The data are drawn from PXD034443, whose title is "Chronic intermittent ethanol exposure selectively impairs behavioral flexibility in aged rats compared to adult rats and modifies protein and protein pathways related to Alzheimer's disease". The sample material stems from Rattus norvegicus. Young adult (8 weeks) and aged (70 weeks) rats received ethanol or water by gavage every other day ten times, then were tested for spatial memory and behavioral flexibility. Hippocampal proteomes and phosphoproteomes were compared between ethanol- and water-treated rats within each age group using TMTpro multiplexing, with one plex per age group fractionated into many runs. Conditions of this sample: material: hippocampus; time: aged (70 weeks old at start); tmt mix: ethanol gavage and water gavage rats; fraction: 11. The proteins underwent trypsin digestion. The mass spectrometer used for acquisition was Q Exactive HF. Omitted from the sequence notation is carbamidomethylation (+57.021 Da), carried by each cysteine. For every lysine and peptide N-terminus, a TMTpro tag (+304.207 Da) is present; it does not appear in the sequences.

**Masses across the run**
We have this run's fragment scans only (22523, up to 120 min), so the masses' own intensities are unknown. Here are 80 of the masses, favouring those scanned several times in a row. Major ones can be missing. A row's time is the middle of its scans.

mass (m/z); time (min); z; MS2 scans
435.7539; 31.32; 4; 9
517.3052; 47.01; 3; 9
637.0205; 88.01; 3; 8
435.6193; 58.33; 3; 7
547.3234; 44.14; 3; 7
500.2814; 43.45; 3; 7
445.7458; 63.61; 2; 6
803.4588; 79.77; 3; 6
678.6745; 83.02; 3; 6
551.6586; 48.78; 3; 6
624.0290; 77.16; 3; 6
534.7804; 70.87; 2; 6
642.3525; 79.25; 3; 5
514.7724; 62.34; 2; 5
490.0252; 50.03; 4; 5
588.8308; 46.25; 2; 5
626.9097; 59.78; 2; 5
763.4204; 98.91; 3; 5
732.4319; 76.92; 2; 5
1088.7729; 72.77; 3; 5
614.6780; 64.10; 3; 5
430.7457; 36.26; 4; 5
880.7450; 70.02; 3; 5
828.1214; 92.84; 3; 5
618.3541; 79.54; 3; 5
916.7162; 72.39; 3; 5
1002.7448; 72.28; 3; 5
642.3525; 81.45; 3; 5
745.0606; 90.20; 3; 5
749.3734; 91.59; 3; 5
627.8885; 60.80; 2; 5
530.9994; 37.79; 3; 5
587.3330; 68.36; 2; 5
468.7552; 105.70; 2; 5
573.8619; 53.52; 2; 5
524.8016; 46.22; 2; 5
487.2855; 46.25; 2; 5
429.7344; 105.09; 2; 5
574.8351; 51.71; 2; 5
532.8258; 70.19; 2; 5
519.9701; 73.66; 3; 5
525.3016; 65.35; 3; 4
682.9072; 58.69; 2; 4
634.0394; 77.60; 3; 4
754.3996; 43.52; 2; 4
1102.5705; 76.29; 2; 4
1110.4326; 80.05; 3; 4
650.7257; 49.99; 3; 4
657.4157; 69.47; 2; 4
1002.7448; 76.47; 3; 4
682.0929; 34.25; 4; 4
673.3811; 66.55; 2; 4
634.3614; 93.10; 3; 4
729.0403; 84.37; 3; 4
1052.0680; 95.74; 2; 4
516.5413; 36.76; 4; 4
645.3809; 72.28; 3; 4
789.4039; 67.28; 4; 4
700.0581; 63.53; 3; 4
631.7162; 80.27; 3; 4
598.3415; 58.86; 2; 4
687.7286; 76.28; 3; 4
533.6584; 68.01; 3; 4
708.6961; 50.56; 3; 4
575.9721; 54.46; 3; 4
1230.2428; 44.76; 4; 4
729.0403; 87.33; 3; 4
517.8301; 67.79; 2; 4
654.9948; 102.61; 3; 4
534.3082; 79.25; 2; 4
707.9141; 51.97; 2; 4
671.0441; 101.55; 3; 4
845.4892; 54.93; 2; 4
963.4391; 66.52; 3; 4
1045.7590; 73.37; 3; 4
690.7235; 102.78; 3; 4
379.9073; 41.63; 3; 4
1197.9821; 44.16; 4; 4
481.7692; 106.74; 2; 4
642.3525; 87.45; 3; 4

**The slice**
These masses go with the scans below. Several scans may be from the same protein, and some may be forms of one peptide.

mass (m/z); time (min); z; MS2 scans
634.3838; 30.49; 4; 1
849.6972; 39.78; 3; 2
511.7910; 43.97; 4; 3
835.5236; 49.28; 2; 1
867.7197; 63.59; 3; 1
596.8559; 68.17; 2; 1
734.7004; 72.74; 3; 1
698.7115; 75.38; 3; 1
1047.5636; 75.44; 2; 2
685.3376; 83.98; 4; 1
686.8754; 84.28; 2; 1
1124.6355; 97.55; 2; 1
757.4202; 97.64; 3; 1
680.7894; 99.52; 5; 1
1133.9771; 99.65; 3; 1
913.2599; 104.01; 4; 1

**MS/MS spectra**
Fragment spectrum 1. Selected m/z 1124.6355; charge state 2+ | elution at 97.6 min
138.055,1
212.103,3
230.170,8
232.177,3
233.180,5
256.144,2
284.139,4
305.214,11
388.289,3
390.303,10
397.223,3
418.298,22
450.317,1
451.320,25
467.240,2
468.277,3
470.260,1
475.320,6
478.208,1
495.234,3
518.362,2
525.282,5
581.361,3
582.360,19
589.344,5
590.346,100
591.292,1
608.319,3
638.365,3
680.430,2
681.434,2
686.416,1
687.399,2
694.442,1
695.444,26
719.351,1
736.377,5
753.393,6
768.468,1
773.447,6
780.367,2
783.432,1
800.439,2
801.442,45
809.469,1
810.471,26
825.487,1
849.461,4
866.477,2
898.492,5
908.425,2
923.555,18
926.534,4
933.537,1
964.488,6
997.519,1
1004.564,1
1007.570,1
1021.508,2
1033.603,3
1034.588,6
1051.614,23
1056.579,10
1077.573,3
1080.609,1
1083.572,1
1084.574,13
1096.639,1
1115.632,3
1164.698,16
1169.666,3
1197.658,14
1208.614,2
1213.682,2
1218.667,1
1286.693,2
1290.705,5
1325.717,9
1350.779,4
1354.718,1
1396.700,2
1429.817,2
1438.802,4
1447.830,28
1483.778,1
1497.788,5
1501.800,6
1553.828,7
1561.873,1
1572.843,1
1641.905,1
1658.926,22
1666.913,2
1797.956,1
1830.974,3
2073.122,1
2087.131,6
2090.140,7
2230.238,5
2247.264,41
Fragment annotation: 212.103 -> internal PN, 256.144 -> internal PW-CO, 284.139 -> internal PW, 305.214 -> cleaved tag, 390.303 -> a1, 397.223 -> internal PWL, 418.298 -> b1, 451.320 -> y1, 470.260 -> internal LQID, 475.320 -> b2, 495.234 -> internal PNPW, 525.282 -> internal PWLQ, 582.360 -> y2, 590.346 -> b3, 608.319 -> internal PNPWL, 638.365 -> internal PWLQI, 687.399 -> b4, 695.444 -> y3, 736.377 -> internal PNPWLQ, 753.393 -> internal PWLQID, 773.447 -> a5, 783.432 -> b5-H2O, 801.442 -> b5, 810.471 -> y4, 898.492 -> b6, 923.555 -> y5, 1033.603 -> y6-H2O, 1034.588 -> y6-NH3, 1051.614 -> y6, 1056.579 -> a7, 1084.574 -> b7, 1115.632 -> prec-H2O++, 1164.698 -> y7, 1169.666 -> a8, 1197.658 -> b8, 1325.717 -> b9, 1350.779 -> y8, 1429.817 -> y9-H2O, 1438.802 -> b10, 1447.830 -> y9, 1553.828 -> b11, 1561.873 -> y10, 1641.905 -> y11-NH3, 1658.926 -> y11, 1666.913 -> b12, 1797.956 -> b13, 1830.974 -> y13
Putative peptide: IGDPNPWLQIDLMK (almost certain)
From: Contactin-associated protein 1 (Cntnap1, P97846)

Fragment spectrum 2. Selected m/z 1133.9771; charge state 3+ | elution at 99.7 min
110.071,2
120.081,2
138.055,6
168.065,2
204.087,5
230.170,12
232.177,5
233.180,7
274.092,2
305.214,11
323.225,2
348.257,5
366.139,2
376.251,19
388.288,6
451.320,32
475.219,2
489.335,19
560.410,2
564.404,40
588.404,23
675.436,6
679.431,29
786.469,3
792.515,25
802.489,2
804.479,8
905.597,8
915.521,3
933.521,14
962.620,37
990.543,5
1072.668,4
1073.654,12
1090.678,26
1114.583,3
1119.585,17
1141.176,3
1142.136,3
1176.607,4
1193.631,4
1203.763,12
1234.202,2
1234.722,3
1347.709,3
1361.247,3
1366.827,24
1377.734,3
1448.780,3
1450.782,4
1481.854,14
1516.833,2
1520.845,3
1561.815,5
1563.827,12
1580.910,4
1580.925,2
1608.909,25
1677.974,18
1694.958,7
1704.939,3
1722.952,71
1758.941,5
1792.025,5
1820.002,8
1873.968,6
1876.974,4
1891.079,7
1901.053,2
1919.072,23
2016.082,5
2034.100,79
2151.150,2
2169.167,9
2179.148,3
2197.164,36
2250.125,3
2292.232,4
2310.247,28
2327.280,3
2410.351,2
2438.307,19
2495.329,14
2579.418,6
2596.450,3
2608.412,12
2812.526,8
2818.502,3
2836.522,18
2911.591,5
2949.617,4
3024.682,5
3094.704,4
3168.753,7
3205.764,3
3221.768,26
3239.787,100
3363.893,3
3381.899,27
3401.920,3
Fragment annotation: 305.214 -> cleaved tag, 348.257 -> a1, 376.251 -> b1, 451.320 -> y1, 475.219 -> internal PVDY, 489.335 -> b2, 560.410 -> a3, 564.404 -> y2, 588.404 -> b3, 675.436 -> b4, 679.431 -> y3, 786.469 -> b5-H2O, 792.515 -> y4, 804.479 -> b5, 905.597 -> y5, 933.521 -> b6, 962.620 -> y6, 990.543 -> b7, 1072.668 -> y7-H2O, 1073.654 -> y7-NH3, 1090.678 -> y7, 1119.585 -> b8, 1141.176 -> y15++, 1176.607 -> b9, 1203.763 -> y8, 1234.202 -> y17++, 1361.247 -> b20++, 1366.827 -> y9, 1481.854 -> y10, 1580.910 -> a10, 1580.925 -> y11, 1608.909 -> b10, 1677.974 -> y12, 1694.958 -> a11, 1704.939 -> b11-H2O, 1722.952 -> b11, 1792.025 -> y13, 1820.002 -> b12, 1891.079 -> a13, 1901.053 -> b13-H2O, 1919.072 -> b13, 2016.082 -> b14-H2O, 2034.100 -> b14, 2169.167 -> a15, 2179.148 -> b15-H2O, 2197.164 -> b15, 2292.232 -> b16-H2O, 2310.247 -> b16, 2438.307 -> b17, 2495.329 -> b18, 2579.418 -> y18-NH3, 2596.450 -> y18, 2608.412 -> b19, 2812.526 -> y20, 2818.502 -> b21-H2O, 2836.522 -> b21, 2911.591 -> y21, 2949.617 -> b22, 3024.682 -> y22
Putative peptide: ALVSEEGEGKNPVDYIQGLLDLK (almost certain)
From: Cullin-3 (Cul3, B5DF89)

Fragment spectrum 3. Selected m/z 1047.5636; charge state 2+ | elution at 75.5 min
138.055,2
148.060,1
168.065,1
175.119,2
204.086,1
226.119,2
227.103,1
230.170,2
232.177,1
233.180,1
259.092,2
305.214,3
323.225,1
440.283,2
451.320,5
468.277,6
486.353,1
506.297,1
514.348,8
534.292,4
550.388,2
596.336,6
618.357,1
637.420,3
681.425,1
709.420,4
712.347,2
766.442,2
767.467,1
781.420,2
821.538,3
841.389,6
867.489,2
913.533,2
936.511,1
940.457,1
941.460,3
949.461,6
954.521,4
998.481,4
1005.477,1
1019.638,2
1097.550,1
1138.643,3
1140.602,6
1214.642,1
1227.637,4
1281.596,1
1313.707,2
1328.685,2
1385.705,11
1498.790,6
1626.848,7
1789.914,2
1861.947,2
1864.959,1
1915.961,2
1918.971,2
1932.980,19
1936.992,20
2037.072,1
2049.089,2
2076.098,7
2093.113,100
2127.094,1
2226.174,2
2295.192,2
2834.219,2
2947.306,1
Fragment annotation: 175.119 -> y1, 305.214 -> cleaved tag, 440.283 -> a1, 468.277 -> b1, 596.336 -> b2, 618.357 -> y5, 681.425 -> a3, 709.420 -> b3, 766.442 -> b4, 781.420 -> y6, 867.489 -> b5, 936.511 -> b6-H2O, 954.521 -> b6, 1140.602 -> y9, 1214.642 -> b8, 1227.637 -> y10, 1313.707 -> b9, 1328.685 -> y11, 1385.705 -> y12, 1498.790 -> y13, 1626.848 -> y14
Putative peptide: YQLGTSPYVYQLTTR (almost certain)
From: Contactin-associated protein 1 (Cntnap1, P97846)

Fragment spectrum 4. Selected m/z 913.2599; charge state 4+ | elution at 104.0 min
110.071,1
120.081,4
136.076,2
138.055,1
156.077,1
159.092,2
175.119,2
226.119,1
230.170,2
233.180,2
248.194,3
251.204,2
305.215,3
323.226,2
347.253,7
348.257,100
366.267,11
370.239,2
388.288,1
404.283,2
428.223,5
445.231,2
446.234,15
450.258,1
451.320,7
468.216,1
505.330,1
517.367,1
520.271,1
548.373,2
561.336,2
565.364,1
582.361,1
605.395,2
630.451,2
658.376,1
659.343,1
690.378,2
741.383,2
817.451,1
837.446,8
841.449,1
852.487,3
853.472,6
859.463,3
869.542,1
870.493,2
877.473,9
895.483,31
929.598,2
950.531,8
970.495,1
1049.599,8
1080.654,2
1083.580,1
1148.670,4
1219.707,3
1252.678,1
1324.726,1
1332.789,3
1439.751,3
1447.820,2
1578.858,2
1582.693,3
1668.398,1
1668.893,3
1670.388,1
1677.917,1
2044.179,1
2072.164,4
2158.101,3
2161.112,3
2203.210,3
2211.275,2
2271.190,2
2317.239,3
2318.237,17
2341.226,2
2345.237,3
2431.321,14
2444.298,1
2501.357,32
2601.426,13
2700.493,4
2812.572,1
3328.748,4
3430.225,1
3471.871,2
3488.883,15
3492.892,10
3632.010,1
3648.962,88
Fragment annotation: 120.081 -> Imm-F, 175.119 -> y1, 305.215 -> cleaved tag, 404.283 -> b1, 561.336 -> y5, 658.376 -> b9+++, 690.378 -> y6, 837.446 -> y7, 950.531 -> y8, 1049.599 -> y9, 1080.654 -> b4, 1148.670 -> y10, 1219.707 -> y11, 1324.726 -> b6, 1332.789 -> y12, 1439.751 -> b7, 1447.820 -> y13, 1578.858 -> y14, 1677.917 -> y15, 2044.179 -> a10, 2072.164 -> b10, 2203.210 -> b11, 2211.275 -> y17, 2318.237 -> b12, 2431.321 -> b13, 2601.426 -> b15, 2700.493 -> b16
Putative peptide: VKEDEDDKTVMDLAVVLFETATLR (almost certain)
From: Endoplasmin (Hsp90b1, Q66HD0)

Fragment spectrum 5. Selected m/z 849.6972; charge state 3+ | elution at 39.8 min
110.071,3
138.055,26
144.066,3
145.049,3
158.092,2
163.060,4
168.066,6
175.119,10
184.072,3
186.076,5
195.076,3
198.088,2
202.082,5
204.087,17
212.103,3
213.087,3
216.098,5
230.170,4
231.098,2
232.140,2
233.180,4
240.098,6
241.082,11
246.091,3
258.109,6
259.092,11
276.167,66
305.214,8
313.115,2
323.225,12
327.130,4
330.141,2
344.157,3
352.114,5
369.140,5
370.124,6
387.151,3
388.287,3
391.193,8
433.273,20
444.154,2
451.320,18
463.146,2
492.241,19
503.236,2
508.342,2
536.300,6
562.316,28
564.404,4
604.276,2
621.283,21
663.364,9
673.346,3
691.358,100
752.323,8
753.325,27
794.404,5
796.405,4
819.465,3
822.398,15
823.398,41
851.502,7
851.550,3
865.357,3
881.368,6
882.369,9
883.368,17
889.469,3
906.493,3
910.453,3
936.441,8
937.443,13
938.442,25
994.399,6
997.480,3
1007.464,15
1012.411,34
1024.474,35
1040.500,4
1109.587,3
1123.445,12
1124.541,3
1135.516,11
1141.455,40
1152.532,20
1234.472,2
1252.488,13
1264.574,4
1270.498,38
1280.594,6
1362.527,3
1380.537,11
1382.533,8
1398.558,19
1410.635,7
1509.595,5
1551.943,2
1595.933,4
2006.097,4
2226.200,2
Fragment annotation: 158.092 -> y1-NH3, 175.119 -> y1, 276.167 -> y2, 305.214 -> cleaved tag, 330.141 -> internal NSQ, 344.157 -> internal SQQ, 369.140 -> internal QEE-H2O, 387.151 -> internal QEE, 391.193 -> y3, 433.273 -> b1, 492.241 -> y4, 562.316 -> b2, 621.283 -> y5, 663.364 -> a3, 673.346 -> b3-H2O, 691.358 -> b3, 752.323 -> y6, 794.404 -> a4, 822.398 -> b4, 881.368 -> y7, 936.441 -> b5
Putative peptide: QEEMNSQQEEEEMETDTR (almost certain)
From: Splicing factor 3b, subunit 2 (Predicted), isoform CRA_a (Sf3b2, A6HZ38)

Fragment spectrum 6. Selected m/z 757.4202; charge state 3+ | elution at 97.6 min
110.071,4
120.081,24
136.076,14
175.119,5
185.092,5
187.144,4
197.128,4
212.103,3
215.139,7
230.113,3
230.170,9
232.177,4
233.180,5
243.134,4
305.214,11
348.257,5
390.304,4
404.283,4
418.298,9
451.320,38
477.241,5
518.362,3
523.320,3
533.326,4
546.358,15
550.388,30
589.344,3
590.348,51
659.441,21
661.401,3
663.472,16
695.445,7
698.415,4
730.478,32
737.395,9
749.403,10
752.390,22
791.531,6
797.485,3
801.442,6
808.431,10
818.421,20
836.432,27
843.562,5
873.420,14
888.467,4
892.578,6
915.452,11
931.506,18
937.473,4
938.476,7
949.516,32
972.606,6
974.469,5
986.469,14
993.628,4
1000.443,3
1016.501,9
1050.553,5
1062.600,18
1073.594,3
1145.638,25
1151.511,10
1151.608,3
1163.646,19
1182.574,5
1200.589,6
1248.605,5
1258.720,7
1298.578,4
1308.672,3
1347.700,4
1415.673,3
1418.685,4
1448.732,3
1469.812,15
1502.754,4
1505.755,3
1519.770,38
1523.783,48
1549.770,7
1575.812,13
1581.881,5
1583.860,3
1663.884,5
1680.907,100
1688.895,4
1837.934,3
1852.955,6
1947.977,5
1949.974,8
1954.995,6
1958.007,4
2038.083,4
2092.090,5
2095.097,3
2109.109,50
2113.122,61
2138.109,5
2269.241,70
Against scan 1, this peptide measures about 21.98 Da heavier. The peaks in common include that scan's b1, b3, b5, y1 and y3. Shifted by that mass: that scan's b11 to 1575.812, b12 to 1688.895, y6 to 1073.594, y9 to 1469.812, y10 to 1583.860.
Fragment annotation: 305.214 -> cleaved tag, 390.304 -> a1, 418.298 -> b1, 451.320 -> y1, 590.348 -> b3, 695.445 -> y3, 801.442 -> b5, 1073.594 -> y6, 1469.812 -> y9, 1575.812 -> b11, 1583.860 -> y10, 1663.884 -> y11-NH3, 1680.907 -> y11, 1688.895 -> b12, 1852.955 -> y13
Putative peptide: IGDPNPWLQIDLMK and a sodium ion in place of a proton (+21.982 Da), position not fixed by the fragments (highly likely)
From: Contactin-associated protein 1 (Cntnap1, P97846)

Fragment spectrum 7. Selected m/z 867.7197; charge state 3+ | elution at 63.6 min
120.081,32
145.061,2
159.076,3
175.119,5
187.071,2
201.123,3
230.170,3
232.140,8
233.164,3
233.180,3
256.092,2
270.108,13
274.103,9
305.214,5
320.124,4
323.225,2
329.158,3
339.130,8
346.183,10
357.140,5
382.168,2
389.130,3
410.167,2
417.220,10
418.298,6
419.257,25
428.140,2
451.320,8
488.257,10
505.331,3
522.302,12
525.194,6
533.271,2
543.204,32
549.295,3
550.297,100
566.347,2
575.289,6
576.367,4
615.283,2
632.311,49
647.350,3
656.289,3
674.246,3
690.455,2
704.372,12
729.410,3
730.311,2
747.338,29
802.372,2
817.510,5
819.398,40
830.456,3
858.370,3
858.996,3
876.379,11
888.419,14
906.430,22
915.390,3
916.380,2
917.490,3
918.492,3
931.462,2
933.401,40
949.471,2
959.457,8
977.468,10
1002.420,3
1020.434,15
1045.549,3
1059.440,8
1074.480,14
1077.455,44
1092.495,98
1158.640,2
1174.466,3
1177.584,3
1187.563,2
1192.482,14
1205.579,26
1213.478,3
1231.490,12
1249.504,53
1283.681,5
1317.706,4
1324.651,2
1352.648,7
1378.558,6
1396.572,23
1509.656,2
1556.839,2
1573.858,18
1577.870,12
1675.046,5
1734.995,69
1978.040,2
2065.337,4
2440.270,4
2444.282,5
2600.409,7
Fragment annotation: 120.081 -> Imm-F, 145.061 -> internal GS, 159.076 -> internal SA, 175.119 -> y1, 187.071 -> internal AD, 232.140 -> y2, 256.092 -> internal DSA-H2O, 270.108 -> internal PGD, 274.103 -> internal DSA, 305.214 -> cleaved tag, 320.124 -> internal FGD, 329.158 -> y3-NH3, 346.183 -> y3, 357.140 -> internal PGDS, 389.130 -> internal DSAD, 417.220 -> y4, 419.257 -> b1, 488.257 -> y5, 522.302 -> a2, 533.271 -> b2-NH3, 543.204 -> internal PGDSAD, 550.297 -> b2, 575.289 -> y6, 615.283 -> y7-NH3, 632.311 -> y7, 647.350 -> b3, 704.372 -> b4, 730.311 -> y8-NH3, 747.338 -> y8, 802.372 -> b5-NH3, 819.398 -> b5, 858.370 -> y9-H2O, 876.379 -> y9, 888.419 -> b6-H2O, 906.430 -> b6, 915.390 -> y10-H2O, 916.380 -> y10-NH3, 933.401 -> y10, 949.471 -> a7, 959.457 -> b7-H2O, 977.468 -> b7, 1002.420 -> y11-H2O, 1020.434 -> y11, 1059.440 -> y12-H2O, 1074.480 -> b8-H2O, 1077.455 -> y12, 1092.495 -> b8, 1174.466 -> y13-H2O, 1177.584 -> a9, 1187.563 -> b9-H2O, 1192.482 -> y13, 1205.579 -> b9, 1231.490 -> y14-H2O, 1249.504 -> y14, 1324.651 -> a10, 1352.648 -> b10, 1378.558 -> y15-H2O, 1396.572 -> y15, 1509.656 -> y16
Putative peptide: NMPGDSADLFGDGSGEDGSAANGR (almost certain)
From: Caytaxin (Atcay, Q1M168)
Looks chimeric with: LSALQSTYDK [z=2] - 451.320 -> y1, 505.331 -> b2, 566.347 -> y2, 576.367 -> b3, 729.410 -> y3, 817.510 -> b5, 830.456 -> y4, 917.490 -> y5, 1045.549 -> y6, 1158.640 -> y7, 1283.681 -> b9

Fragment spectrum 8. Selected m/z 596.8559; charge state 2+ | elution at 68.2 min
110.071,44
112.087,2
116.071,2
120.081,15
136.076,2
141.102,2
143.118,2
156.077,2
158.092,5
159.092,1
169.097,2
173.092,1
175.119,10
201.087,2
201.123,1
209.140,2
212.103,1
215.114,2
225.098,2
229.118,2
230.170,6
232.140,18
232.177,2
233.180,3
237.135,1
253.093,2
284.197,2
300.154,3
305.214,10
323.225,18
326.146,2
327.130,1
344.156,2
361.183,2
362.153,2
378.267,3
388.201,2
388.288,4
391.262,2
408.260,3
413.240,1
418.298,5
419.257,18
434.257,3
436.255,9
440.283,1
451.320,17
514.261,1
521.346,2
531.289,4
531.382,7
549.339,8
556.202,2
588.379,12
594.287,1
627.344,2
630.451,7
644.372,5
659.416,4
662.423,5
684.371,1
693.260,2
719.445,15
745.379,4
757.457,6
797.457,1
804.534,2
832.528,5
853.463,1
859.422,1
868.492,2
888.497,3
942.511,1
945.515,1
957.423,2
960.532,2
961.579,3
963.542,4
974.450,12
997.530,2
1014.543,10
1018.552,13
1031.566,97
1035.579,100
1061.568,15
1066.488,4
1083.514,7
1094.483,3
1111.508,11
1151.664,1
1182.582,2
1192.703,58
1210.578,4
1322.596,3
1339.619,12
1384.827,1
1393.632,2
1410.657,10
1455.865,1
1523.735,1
Fragment annotation: 112.087 -> Imm-R-NH3, 158.092 -> y1-NH3, 175.119 -> y1, 215.114 -> y2-NH3, 232.140 -> y2, 305.214 -> cleaved tag, 344.156 -> y3-NH3, 361.183 -> y3, 408.260 -> a1, 436.255 -> b1, 514.261 -> y5-NH3, 521.346 -> a2, 531.289 -> y5, 549.339 -> b2, 627.344 -> y6-NH3, 644.372 -> y6, 662.423 -> b3, 719.445 -> b4, 757.457 -> y7, 804.534 -> a5, 832.528 -> b5, 961.579 -> b6, 1192.703 -> prec
Putative peptide: MILGLEGR (highly likely)
From: Cullin-3 (Cul3, B5DF89)

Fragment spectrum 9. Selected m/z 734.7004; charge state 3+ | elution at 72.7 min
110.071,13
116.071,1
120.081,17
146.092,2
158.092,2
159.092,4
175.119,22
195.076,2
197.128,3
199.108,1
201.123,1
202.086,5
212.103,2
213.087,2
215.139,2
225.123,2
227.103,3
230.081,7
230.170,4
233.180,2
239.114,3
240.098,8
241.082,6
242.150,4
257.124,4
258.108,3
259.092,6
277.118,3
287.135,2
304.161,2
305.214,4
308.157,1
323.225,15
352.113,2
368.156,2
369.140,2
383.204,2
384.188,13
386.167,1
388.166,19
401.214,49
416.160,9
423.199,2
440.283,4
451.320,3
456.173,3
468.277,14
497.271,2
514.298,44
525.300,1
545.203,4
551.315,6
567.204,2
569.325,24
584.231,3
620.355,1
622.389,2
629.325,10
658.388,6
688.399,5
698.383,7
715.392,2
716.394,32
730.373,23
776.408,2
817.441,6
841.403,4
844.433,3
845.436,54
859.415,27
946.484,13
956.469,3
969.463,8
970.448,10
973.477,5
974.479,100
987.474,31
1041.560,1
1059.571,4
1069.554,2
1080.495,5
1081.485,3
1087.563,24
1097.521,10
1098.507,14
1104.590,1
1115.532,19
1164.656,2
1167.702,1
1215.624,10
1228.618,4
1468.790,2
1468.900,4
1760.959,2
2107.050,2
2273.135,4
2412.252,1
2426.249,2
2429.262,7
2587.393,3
Fragment annotation: 120.081 -> Imm-F, 158.092 -> y1-NH3, 175.119 -> y1, 199.108 -> internal PE-CO, 227.103 -> internal PE, 240.098 -> internal QE-H2O, 241.082 -> internal EE-H2O, 242.150 -> internal IQ, 257.124 -> internal QQ, 258.108 -> internal QE, 259.092 -> internal EE, 277.118 -> internal FE, 287.135 -> y2-NH3, 304.161 -> y2, 305.214 -> cleaved tag, 368.156 -> internal QQE-H2O, 383.204 -> y3-H2O, 384.188 -> y3-NH3, 386.167 -> internal QQE, 401.214 -> y3, 440.283 -> a1, 468.277 -> b1, 497.271 -> y4-NH3, 514.298 -> y4, 551.315 -> b2-H2O, 569.325 -> b2, 629.325 -> y5, 688.399 -> a3, 698.383 -> b3-H2O, 716.394 -> b3, 730.373 -> y6, 817.441 -> a4, 841.403 -> y7-H2O, 845.436 -> b4, 859.415 -> y7, 946.484 -> a5, 956.469 -> b5-H2O, 969.463 -> y8-H2O, 970.448 -> y8-NH3, 974.479 -> b5, 987.474 -> y8, 1059.571 -> a6, 1069.554 -> b6-H2O, 1087.563 -> b6, 1097.521 -> y9-H2O, 1098.507 -> y9-NH3, 1115.532 -> y9, 1215.624 -> b7, 1228.618 -> y10
Putative peptide: YTFEEIQQETDIPER (almost certain)
From: Cullin-3 (Cul3, B5DF89)

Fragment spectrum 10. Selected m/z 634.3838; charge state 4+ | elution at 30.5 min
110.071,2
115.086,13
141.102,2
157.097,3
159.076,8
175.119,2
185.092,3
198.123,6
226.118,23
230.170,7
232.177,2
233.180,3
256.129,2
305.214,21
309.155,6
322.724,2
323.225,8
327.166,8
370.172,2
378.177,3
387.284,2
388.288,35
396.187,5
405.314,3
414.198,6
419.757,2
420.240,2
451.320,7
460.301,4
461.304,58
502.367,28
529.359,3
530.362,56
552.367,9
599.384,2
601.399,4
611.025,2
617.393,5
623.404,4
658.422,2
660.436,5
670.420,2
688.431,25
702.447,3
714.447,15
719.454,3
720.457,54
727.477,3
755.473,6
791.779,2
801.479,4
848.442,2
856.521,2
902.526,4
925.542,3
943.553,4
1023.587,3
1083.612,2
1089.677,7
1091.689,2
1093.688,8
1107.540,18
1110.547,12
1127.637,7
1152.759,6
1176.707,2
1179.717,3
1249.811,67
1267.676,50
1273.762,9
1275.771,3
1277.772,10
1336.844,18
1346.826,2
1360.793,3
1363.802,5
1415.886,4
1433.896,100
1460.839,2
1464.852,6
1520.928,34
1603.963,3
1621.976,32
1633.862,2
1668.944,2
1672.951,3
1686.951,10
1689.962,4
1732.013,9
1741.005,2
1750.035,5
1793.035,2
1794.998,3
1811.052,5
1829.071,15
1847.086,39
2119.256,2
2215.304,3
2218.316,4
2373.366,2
Fragment annotation: none made
Putative peptide: unassigned

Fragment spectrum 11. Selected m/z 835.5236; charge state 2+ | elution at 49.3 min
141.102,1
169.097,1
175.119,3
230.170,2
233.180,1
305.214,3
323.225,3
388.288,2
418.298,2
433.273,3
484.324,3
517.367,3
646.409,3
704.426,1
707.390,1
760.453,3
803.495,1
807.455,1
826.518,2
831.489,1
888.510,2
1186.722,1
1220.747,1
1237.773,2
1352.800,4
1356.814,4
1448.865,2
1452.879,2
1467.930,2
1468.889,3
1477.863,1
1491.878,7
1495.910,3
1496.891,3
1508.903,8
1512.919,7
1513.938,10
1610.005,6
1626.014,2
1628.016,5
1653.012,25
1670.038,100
Fragment annotation: 175.119 -> y1, 305.214 -> cleaved tag, 433.273 -> b1, 484.324 -> y4, 704.426 -> b4, 803.495 -> b5, 826.518 -> prec-H2O++, 1186.722 -> b8, 1220.747 -> y11-NH3, 1237.773 -> y11, 1670.038 -> prec
Putative peptide: QTGIVLNRPVLR (highly likely)
From: Splicing factor 3b, subunit 2 (Predicted), isoform CRA_a (Sf3b2, A6HZ38)

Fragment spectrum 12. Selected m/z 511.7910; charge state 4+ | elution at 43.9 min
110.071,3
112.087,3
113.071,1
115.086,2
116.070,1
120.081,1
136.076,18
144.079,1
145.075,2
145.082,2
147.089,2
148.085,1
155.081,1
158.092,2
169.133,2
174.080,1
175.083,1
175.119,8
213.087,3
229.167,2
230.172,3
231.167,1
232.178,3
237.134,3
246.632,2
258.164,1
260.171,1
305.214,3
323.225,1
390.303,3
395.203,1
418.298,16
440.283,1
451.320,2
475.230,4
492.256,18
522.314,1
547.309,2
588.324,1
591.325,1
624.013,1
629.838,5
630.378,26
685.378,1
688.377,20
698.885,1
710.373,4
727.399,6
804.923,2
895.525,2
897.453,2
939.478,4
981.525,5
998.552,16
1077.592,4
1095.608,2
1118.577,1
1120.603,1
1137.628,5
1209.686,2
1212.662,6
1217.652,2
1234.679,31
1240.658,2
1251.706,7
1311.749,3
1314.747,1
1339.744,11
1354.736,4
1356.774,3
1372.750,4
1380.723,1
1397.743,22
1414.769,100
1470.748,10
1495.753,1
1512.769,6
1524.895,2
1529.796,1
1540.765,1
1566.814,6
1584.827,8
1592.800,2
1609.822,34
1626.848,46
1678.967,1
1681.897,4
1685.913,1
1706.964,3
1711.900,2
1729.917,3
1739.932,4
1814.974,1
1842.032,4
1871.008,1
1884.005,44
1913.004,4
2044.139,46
Fragment annotation: 112.087 -> Imm-R-NH3, 136.076 -> Imm-Y, 155.081 -> internal PG, 158.092 -> y1-NH3, 175.119 -> y1, 213.087 -> internal PD, 246.632 -> y4++, 305.214 -> cleaved tag, 390.303 -> a1, 395.203 -> y3, 418.298 -> b1, 475.230 -> y4-NH3, 492.256 -> y4, 591.325 -> y5, 624.013 -> b14+++, 630.378 -> b3, 688.377 -> y6, 804.923 -> y14-H2O++, 981.525 -> y9-NH3, 998.552 -> y9, 1137.628 -> y10-NH3, 1234.679 -> y11-NH3, 1251.706 -> y11, 1339.744 -> b9-NH3, 1356.774 -> b9, 1397.743 -> y12-NH3, 1414.769 -> y12, 1512.769 -> y13-NH3, 1529.796 -> y13, 1609.822 -> y14-NH3, 1626.848 -> y14, 1678.967 -> a13, 1706.964 -> b13, 2044.139 -> prec
Putative peptide: LPDYPRPGRPVPGYR (almost certain)
From: Contactin-associated protein 1 (Cntnap1, P97846)

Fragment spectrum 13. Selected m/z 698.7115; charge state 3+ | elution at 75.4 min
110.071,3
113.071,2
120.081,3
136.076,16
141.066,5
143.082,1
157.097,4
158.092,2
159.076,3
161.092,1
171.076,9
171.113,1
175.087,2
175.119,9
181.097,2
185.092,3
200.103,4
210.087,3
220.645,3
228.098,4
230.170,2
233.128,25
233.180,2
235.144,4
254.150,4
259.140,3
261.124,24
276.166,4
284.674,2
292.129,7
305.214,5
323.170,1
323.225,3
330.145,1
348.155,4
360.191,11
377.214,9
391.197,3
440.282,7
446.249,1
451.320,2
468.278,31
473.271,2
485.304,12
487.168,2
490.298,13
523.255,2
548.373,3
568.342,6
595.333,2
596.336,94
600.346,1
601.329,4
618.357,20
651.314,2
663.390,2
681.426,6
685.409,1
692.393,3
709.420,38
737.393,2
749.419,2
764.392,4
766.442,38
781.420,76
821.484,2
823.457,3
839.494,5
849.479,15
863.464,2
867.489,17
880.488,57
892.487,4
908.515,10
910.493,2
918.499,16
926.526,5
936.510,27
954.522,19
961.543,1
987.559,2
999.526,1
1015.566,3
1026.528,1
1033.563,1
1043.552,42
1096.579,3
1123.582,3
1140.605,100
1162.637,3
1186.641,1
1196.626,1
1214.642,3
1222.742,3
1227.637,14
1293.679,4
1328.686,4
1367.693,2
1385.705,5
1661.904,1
Same neutral mass as scan 3, in a different charge state and at about the same time. Shared peaks include that scan's b8, y1, y5, y6, y9, y10, y11 and y12.
Fragment annotation: 136.076 -> Imm-Y, 141.066 -> internal GT-H2O, 157.097 -> internal SP-CO, 158.092 -> y1-NH3, 159.076 -> internal GT, 171.113 -> internal LG, 175.119 -> y1, 185.092 -> internal SP, 233.128 -> internal PY-CO, 259.140 -> y2-NH3, 261.124 -> internal PY, 276.166 -> y2, 292.129 -> internal YQ, 305.214 -> cleaved tag, 330.145 -> internal SPY-H2O, 348.155 -> internal SPY, 360.191 -> y3-NH3, 377.214 -> y3, 391.197 -> internal VYQ, 440.282 -> a1, 468.278 -> b1, 473.271 -> y4-NH3, 490.298 -> y4, 523.255 -> internal PYVY, 568.342 -> a2, 596.336 -> b2, 600.346 -> y5-H2O, 601.329 -> y5-NH3, 618.357 -> y5, 651.314 -> internal PYVYQ, 681.426 -> a3, 692.393 -> b3-NH3, 709.420 -> b3, 749.419 -> b4-NH3, 764.392 -> y6-NH3, 766.442 -> b4, 781.420 -> y6, 839.494 -> a5, 849.479 -> b5-H2O, 863.464 -> y7-NH3, 867.489 -> b5, 880.488 -> y7, 926.526 -> a6, 936.510 -> b6-H2O, 954.522 -> b6, 1026.528 -> y8-NH3, 1033.563 -> b7-H2O, 1043.552 -> y8, 1123.582 -> y9-NH3, 1140.605 -> y9, 1186.641 -> a8, 1196.626 -> b8-H2O, 1214.642 -> b8, 1227.637 -> y10, 1328.686 -> y11, 1367.693 -> y12-H2O, 1385.705 -> y12
Putative peptide: YQLGTSPYVYQLTTR (almost certain)
From: Contactin-associated protein 1 (Cntnap1, P97846)

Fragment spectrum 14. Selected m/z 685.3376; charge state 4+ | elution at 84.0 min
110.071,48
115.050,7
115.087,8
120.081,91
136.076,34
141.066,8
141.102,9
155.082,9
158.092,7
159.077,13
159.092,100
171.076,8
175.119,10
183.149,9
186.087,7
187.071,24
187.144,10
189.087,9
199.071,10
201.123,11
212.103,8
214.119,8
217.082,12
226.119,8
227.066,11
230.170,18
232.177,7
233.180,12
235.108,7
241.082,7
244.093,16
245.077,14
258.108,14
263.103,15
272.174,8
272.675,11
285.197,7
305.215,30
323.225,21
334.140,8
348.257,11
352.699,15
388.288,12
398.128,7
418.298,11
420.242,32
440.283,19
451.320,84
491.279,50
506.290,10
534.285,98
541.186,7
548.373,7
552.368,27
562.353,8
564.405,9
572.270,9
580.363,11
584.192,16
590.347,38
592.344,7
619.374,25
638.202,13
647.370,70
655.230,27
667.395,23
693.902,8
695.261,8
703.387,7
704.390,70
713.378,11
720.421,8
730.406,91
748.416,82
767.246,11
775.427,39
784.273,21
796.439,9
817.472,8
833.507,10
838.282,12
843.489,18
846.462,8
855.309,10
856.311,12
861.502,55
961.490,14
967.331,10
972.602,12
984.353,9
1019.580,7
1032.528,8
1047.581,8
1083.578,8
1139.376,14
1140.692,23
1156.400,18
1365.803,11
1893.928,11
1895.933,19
Fragment annotation: 120.081 -> Imm-F, 258.108 -> internal AAD, 305.215 -> cleaved tag, 334.140 -> internal DAF, 451.320 -> y1, 491.279 -> b2, 552.368 -> y2, 562.353 -> a3, 590.347 -> b3, 667.395 -> y3, 704.390 -> b4, 775.427 -> b5, 796.439 -> y4, 846.462 -> b6, 961.490 -> b7, 1032.528 -> b8
Putative peptide: GEVNAADAFDIGSFDEEDTK (almost certain)
From: Beta-adrenergic receptor kinase 1 (Grk2, P26817) (or a close relative)

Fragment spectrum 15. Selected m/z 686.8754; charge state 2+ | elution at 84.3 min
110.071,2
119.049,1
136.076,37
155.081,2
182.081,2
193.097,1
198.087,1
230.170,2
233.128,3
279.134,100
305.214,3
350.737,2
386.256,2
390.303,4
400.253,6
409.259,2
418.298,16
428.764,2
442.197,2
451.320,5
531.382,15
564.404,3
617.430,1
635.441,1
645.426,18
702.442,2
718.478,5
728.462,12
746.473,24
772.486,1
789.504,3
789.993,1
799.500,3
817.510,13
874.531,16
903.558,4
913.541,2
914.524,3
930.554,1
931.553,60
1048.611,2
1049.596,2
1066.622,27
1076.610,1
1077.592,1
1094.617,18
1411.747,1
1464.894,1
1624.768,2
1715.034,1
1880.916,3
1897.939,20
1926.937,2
Fragment annotation: 136.076 -> Imm-Y, 182.081 -> y1, 279.134 -> y2, 305.214 -> cleaved tag, 390.303 -> a1, 418.298 -> b1, 442.197 -> y3, 531.382 -> b2, 617.430 -> a3, 645.426 -> b3, 718.478 -> a4, 728.462 -> b4-H2O, 746.473 -> b4, 799.500 -> b5-H2O, 817.510 -> b5, 874.531 -> b6, 903.558 -> a7, 913.541 -> b7-H2O, 914.524 -> b7-NH3, 931.553 -> b7, 1066.622 -> a8, 1076.610 -> b8-H2O, 1077.592 -> b8-NH3, 1094.617 -> b8
Putative peptide: LLNTAGGYPY (almost certain)
From: Contactin-associated protein 1 (Cntnap1, P97846)

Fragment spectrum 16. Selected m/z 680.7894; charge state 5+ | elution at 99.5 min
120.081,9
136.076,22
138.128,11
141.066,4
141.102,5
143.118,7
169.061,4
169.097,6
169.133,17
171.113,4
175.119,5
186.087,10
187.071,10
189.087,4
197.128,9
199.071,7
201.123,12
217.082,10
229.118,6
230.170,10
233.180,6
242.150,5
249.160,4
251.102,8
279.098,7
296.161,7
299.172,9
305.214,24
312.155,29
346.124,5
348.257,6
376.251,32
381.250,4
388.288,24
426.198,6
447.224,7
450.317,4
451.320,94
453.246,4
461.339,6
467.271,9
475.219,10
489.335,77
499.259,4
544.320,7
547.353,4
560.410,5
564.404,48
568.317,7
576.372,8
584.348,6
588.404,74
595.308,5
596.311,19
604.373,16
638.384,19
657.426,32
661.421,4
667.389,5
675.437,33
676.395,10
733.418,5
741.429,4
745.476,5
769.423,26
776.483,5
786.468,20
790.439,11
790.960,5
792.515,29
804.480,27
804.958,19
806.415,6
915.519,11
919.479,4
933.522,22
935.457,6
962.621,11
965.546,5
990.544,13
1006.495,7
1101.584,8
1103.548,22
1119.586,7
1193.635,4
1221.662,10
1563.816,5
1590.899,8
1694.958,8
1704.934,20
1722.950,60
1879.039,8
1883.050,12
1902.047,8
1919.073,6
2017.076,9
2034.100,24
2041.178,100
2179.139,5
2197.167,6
Same neutral mass as scan 2, at another charge and at about the same time. Shared peaks include that scan's b11, b13, b14, b15, y1, y2, y4 and y6.
Fragment annotation: 136.076 -> Imm-Y, 143.118 -> internal GL-CO, 169.061 -> internal EG-H2O, 169.133 -> internal PV-CO, 171.113 -> internal GL, 186.087 -> internal QG, 187.071 -> internal EG, 189.087 -> internal SE-CO, 197.128 -> internal PV, 199.071 -> internal SE-H2O, 201.123 -> internal LD-CO, 217.082 -> internal SE, 229.118 -> internal LD, 242.150 -> internal IQ, 251.102 -> internal DY-CO, 279.098 -> internal DY, 299.172 -> internal IQG, 305.214 -> cleaved tag, 312.155 -> internal PVD, 346.124 -> internal SEE, 348.257 -> a1, 376.251 -> b1, 426.198 -> internal NPVD, 451.320 -> y1, 461.339 -> a2, 475.219 -> internal PVDY, 489.335 -> b2, 547.353 -> internal KN, 560.410 -> a3, 564.404 -> y2, 588.404 -> b3, 604.373 -> internal GKN, 657.426 -> b4-H2O, 661.421 -> y3-H2O, 675.437 -> b4, 676.395 -> internal GEGK, 733.418 -> internal EGKN, 741.429 -> y10++, 776.483 -> a5, 786.468 -> b5-H2O, 790.960 -> y11++, 792.515 -> y4, 804.480 -> b5, 804.958 -> b10++, 915.519 -> b6-H2O, 933.522 -> b6, 962.621 -> y6, 990.544 -> b7, 1101.584 -> b8-H2O, 1119.586 -> b8, 1590.899 -> b10-H2O, 1694.958 -> a11, 1704.934 -> b11-H2O, 1722.950 -> b11, 1902.047 -> b13-NH3, 1919.073 -> b13, 2017.076 -> b14-NH3, 2034.100 -> b14, 2179.139 -> b15-H2O, 2197.167 -> b15
Putative peptide: ALVSEEGEGKNPVDYIQGLLDLK (almost certain)
From: Cullin-3 (Cul3, B5DF89)

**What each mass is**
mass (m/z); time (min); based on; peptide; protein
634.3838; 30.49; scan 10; not assigned; -
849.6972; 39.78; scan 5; QEEMNSQQEEEEMETDTR; Sf3b2
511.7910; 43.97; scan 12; LPDYPRPGRPVPGYR; Cntnap1
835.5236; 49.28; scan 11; QTGIVLNRPVLR; Sf3b2
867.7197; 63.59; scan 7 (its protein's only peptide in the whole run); NMPGDSADLFGDGSGEDGSAANGR; Atcay (rests on one peptide)
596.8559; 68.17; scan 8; MILGLEGR; Cul3
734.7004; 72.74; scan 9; YTFEEIQQETDIPER; Cul3
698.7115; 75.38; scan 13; YQLGTSPYVYQLTTR; Cntnap1
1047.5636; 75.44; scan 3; YQLGTSPYVYQLTTR; Cntnap1
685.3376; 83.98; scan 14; GEVNAADAFDIGSFDEEDTK; Grk2 (or a close relative)
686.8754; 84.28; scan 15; LLNTAGGYPY; Cntnap1
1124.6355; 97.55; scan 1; IGDPNPWLQIDLMK; Cntnap1
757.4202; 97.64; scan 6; IGDPNPWLQIDLMK with a sodium ion in place of a proton (+21.982 Da) (unlocalised); Cntnap1
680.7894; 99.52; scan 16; ALVSEEGEGKNPVDYIQGLLDLK; Cul3
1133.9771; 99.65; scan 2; ALVSEEGEGKNPVDYIQGLLDLK; Cul3
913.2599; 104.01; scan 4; VKEDEDDKTVMDLAVVLFETATLR; Hsp90b1

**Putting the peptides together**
- Scans 1, 3, 6, 12, 13 and 15: 4 peptides of Contactin-associated protein 1 (Cntnap1, P97846). These scans cover residues 66-79, 683-692, 1060-1074 and 1123-1137 of its 1381 residues.
- Scans 2, 8, 9 and 16: 3 peptides of Cullin-3 (Cul3, B5DF89). These scans cover residues 191-198, 327-349 and 611-625 of its 768 residues.
- Scans 5 and 11: 2 peptides of Splicing factor 3b, subunit 2 (Predicted), isoform CRA_a (Sf3b2, A6HZ38). These scans cover residues 60-71 and 267-284 of its 878 residues.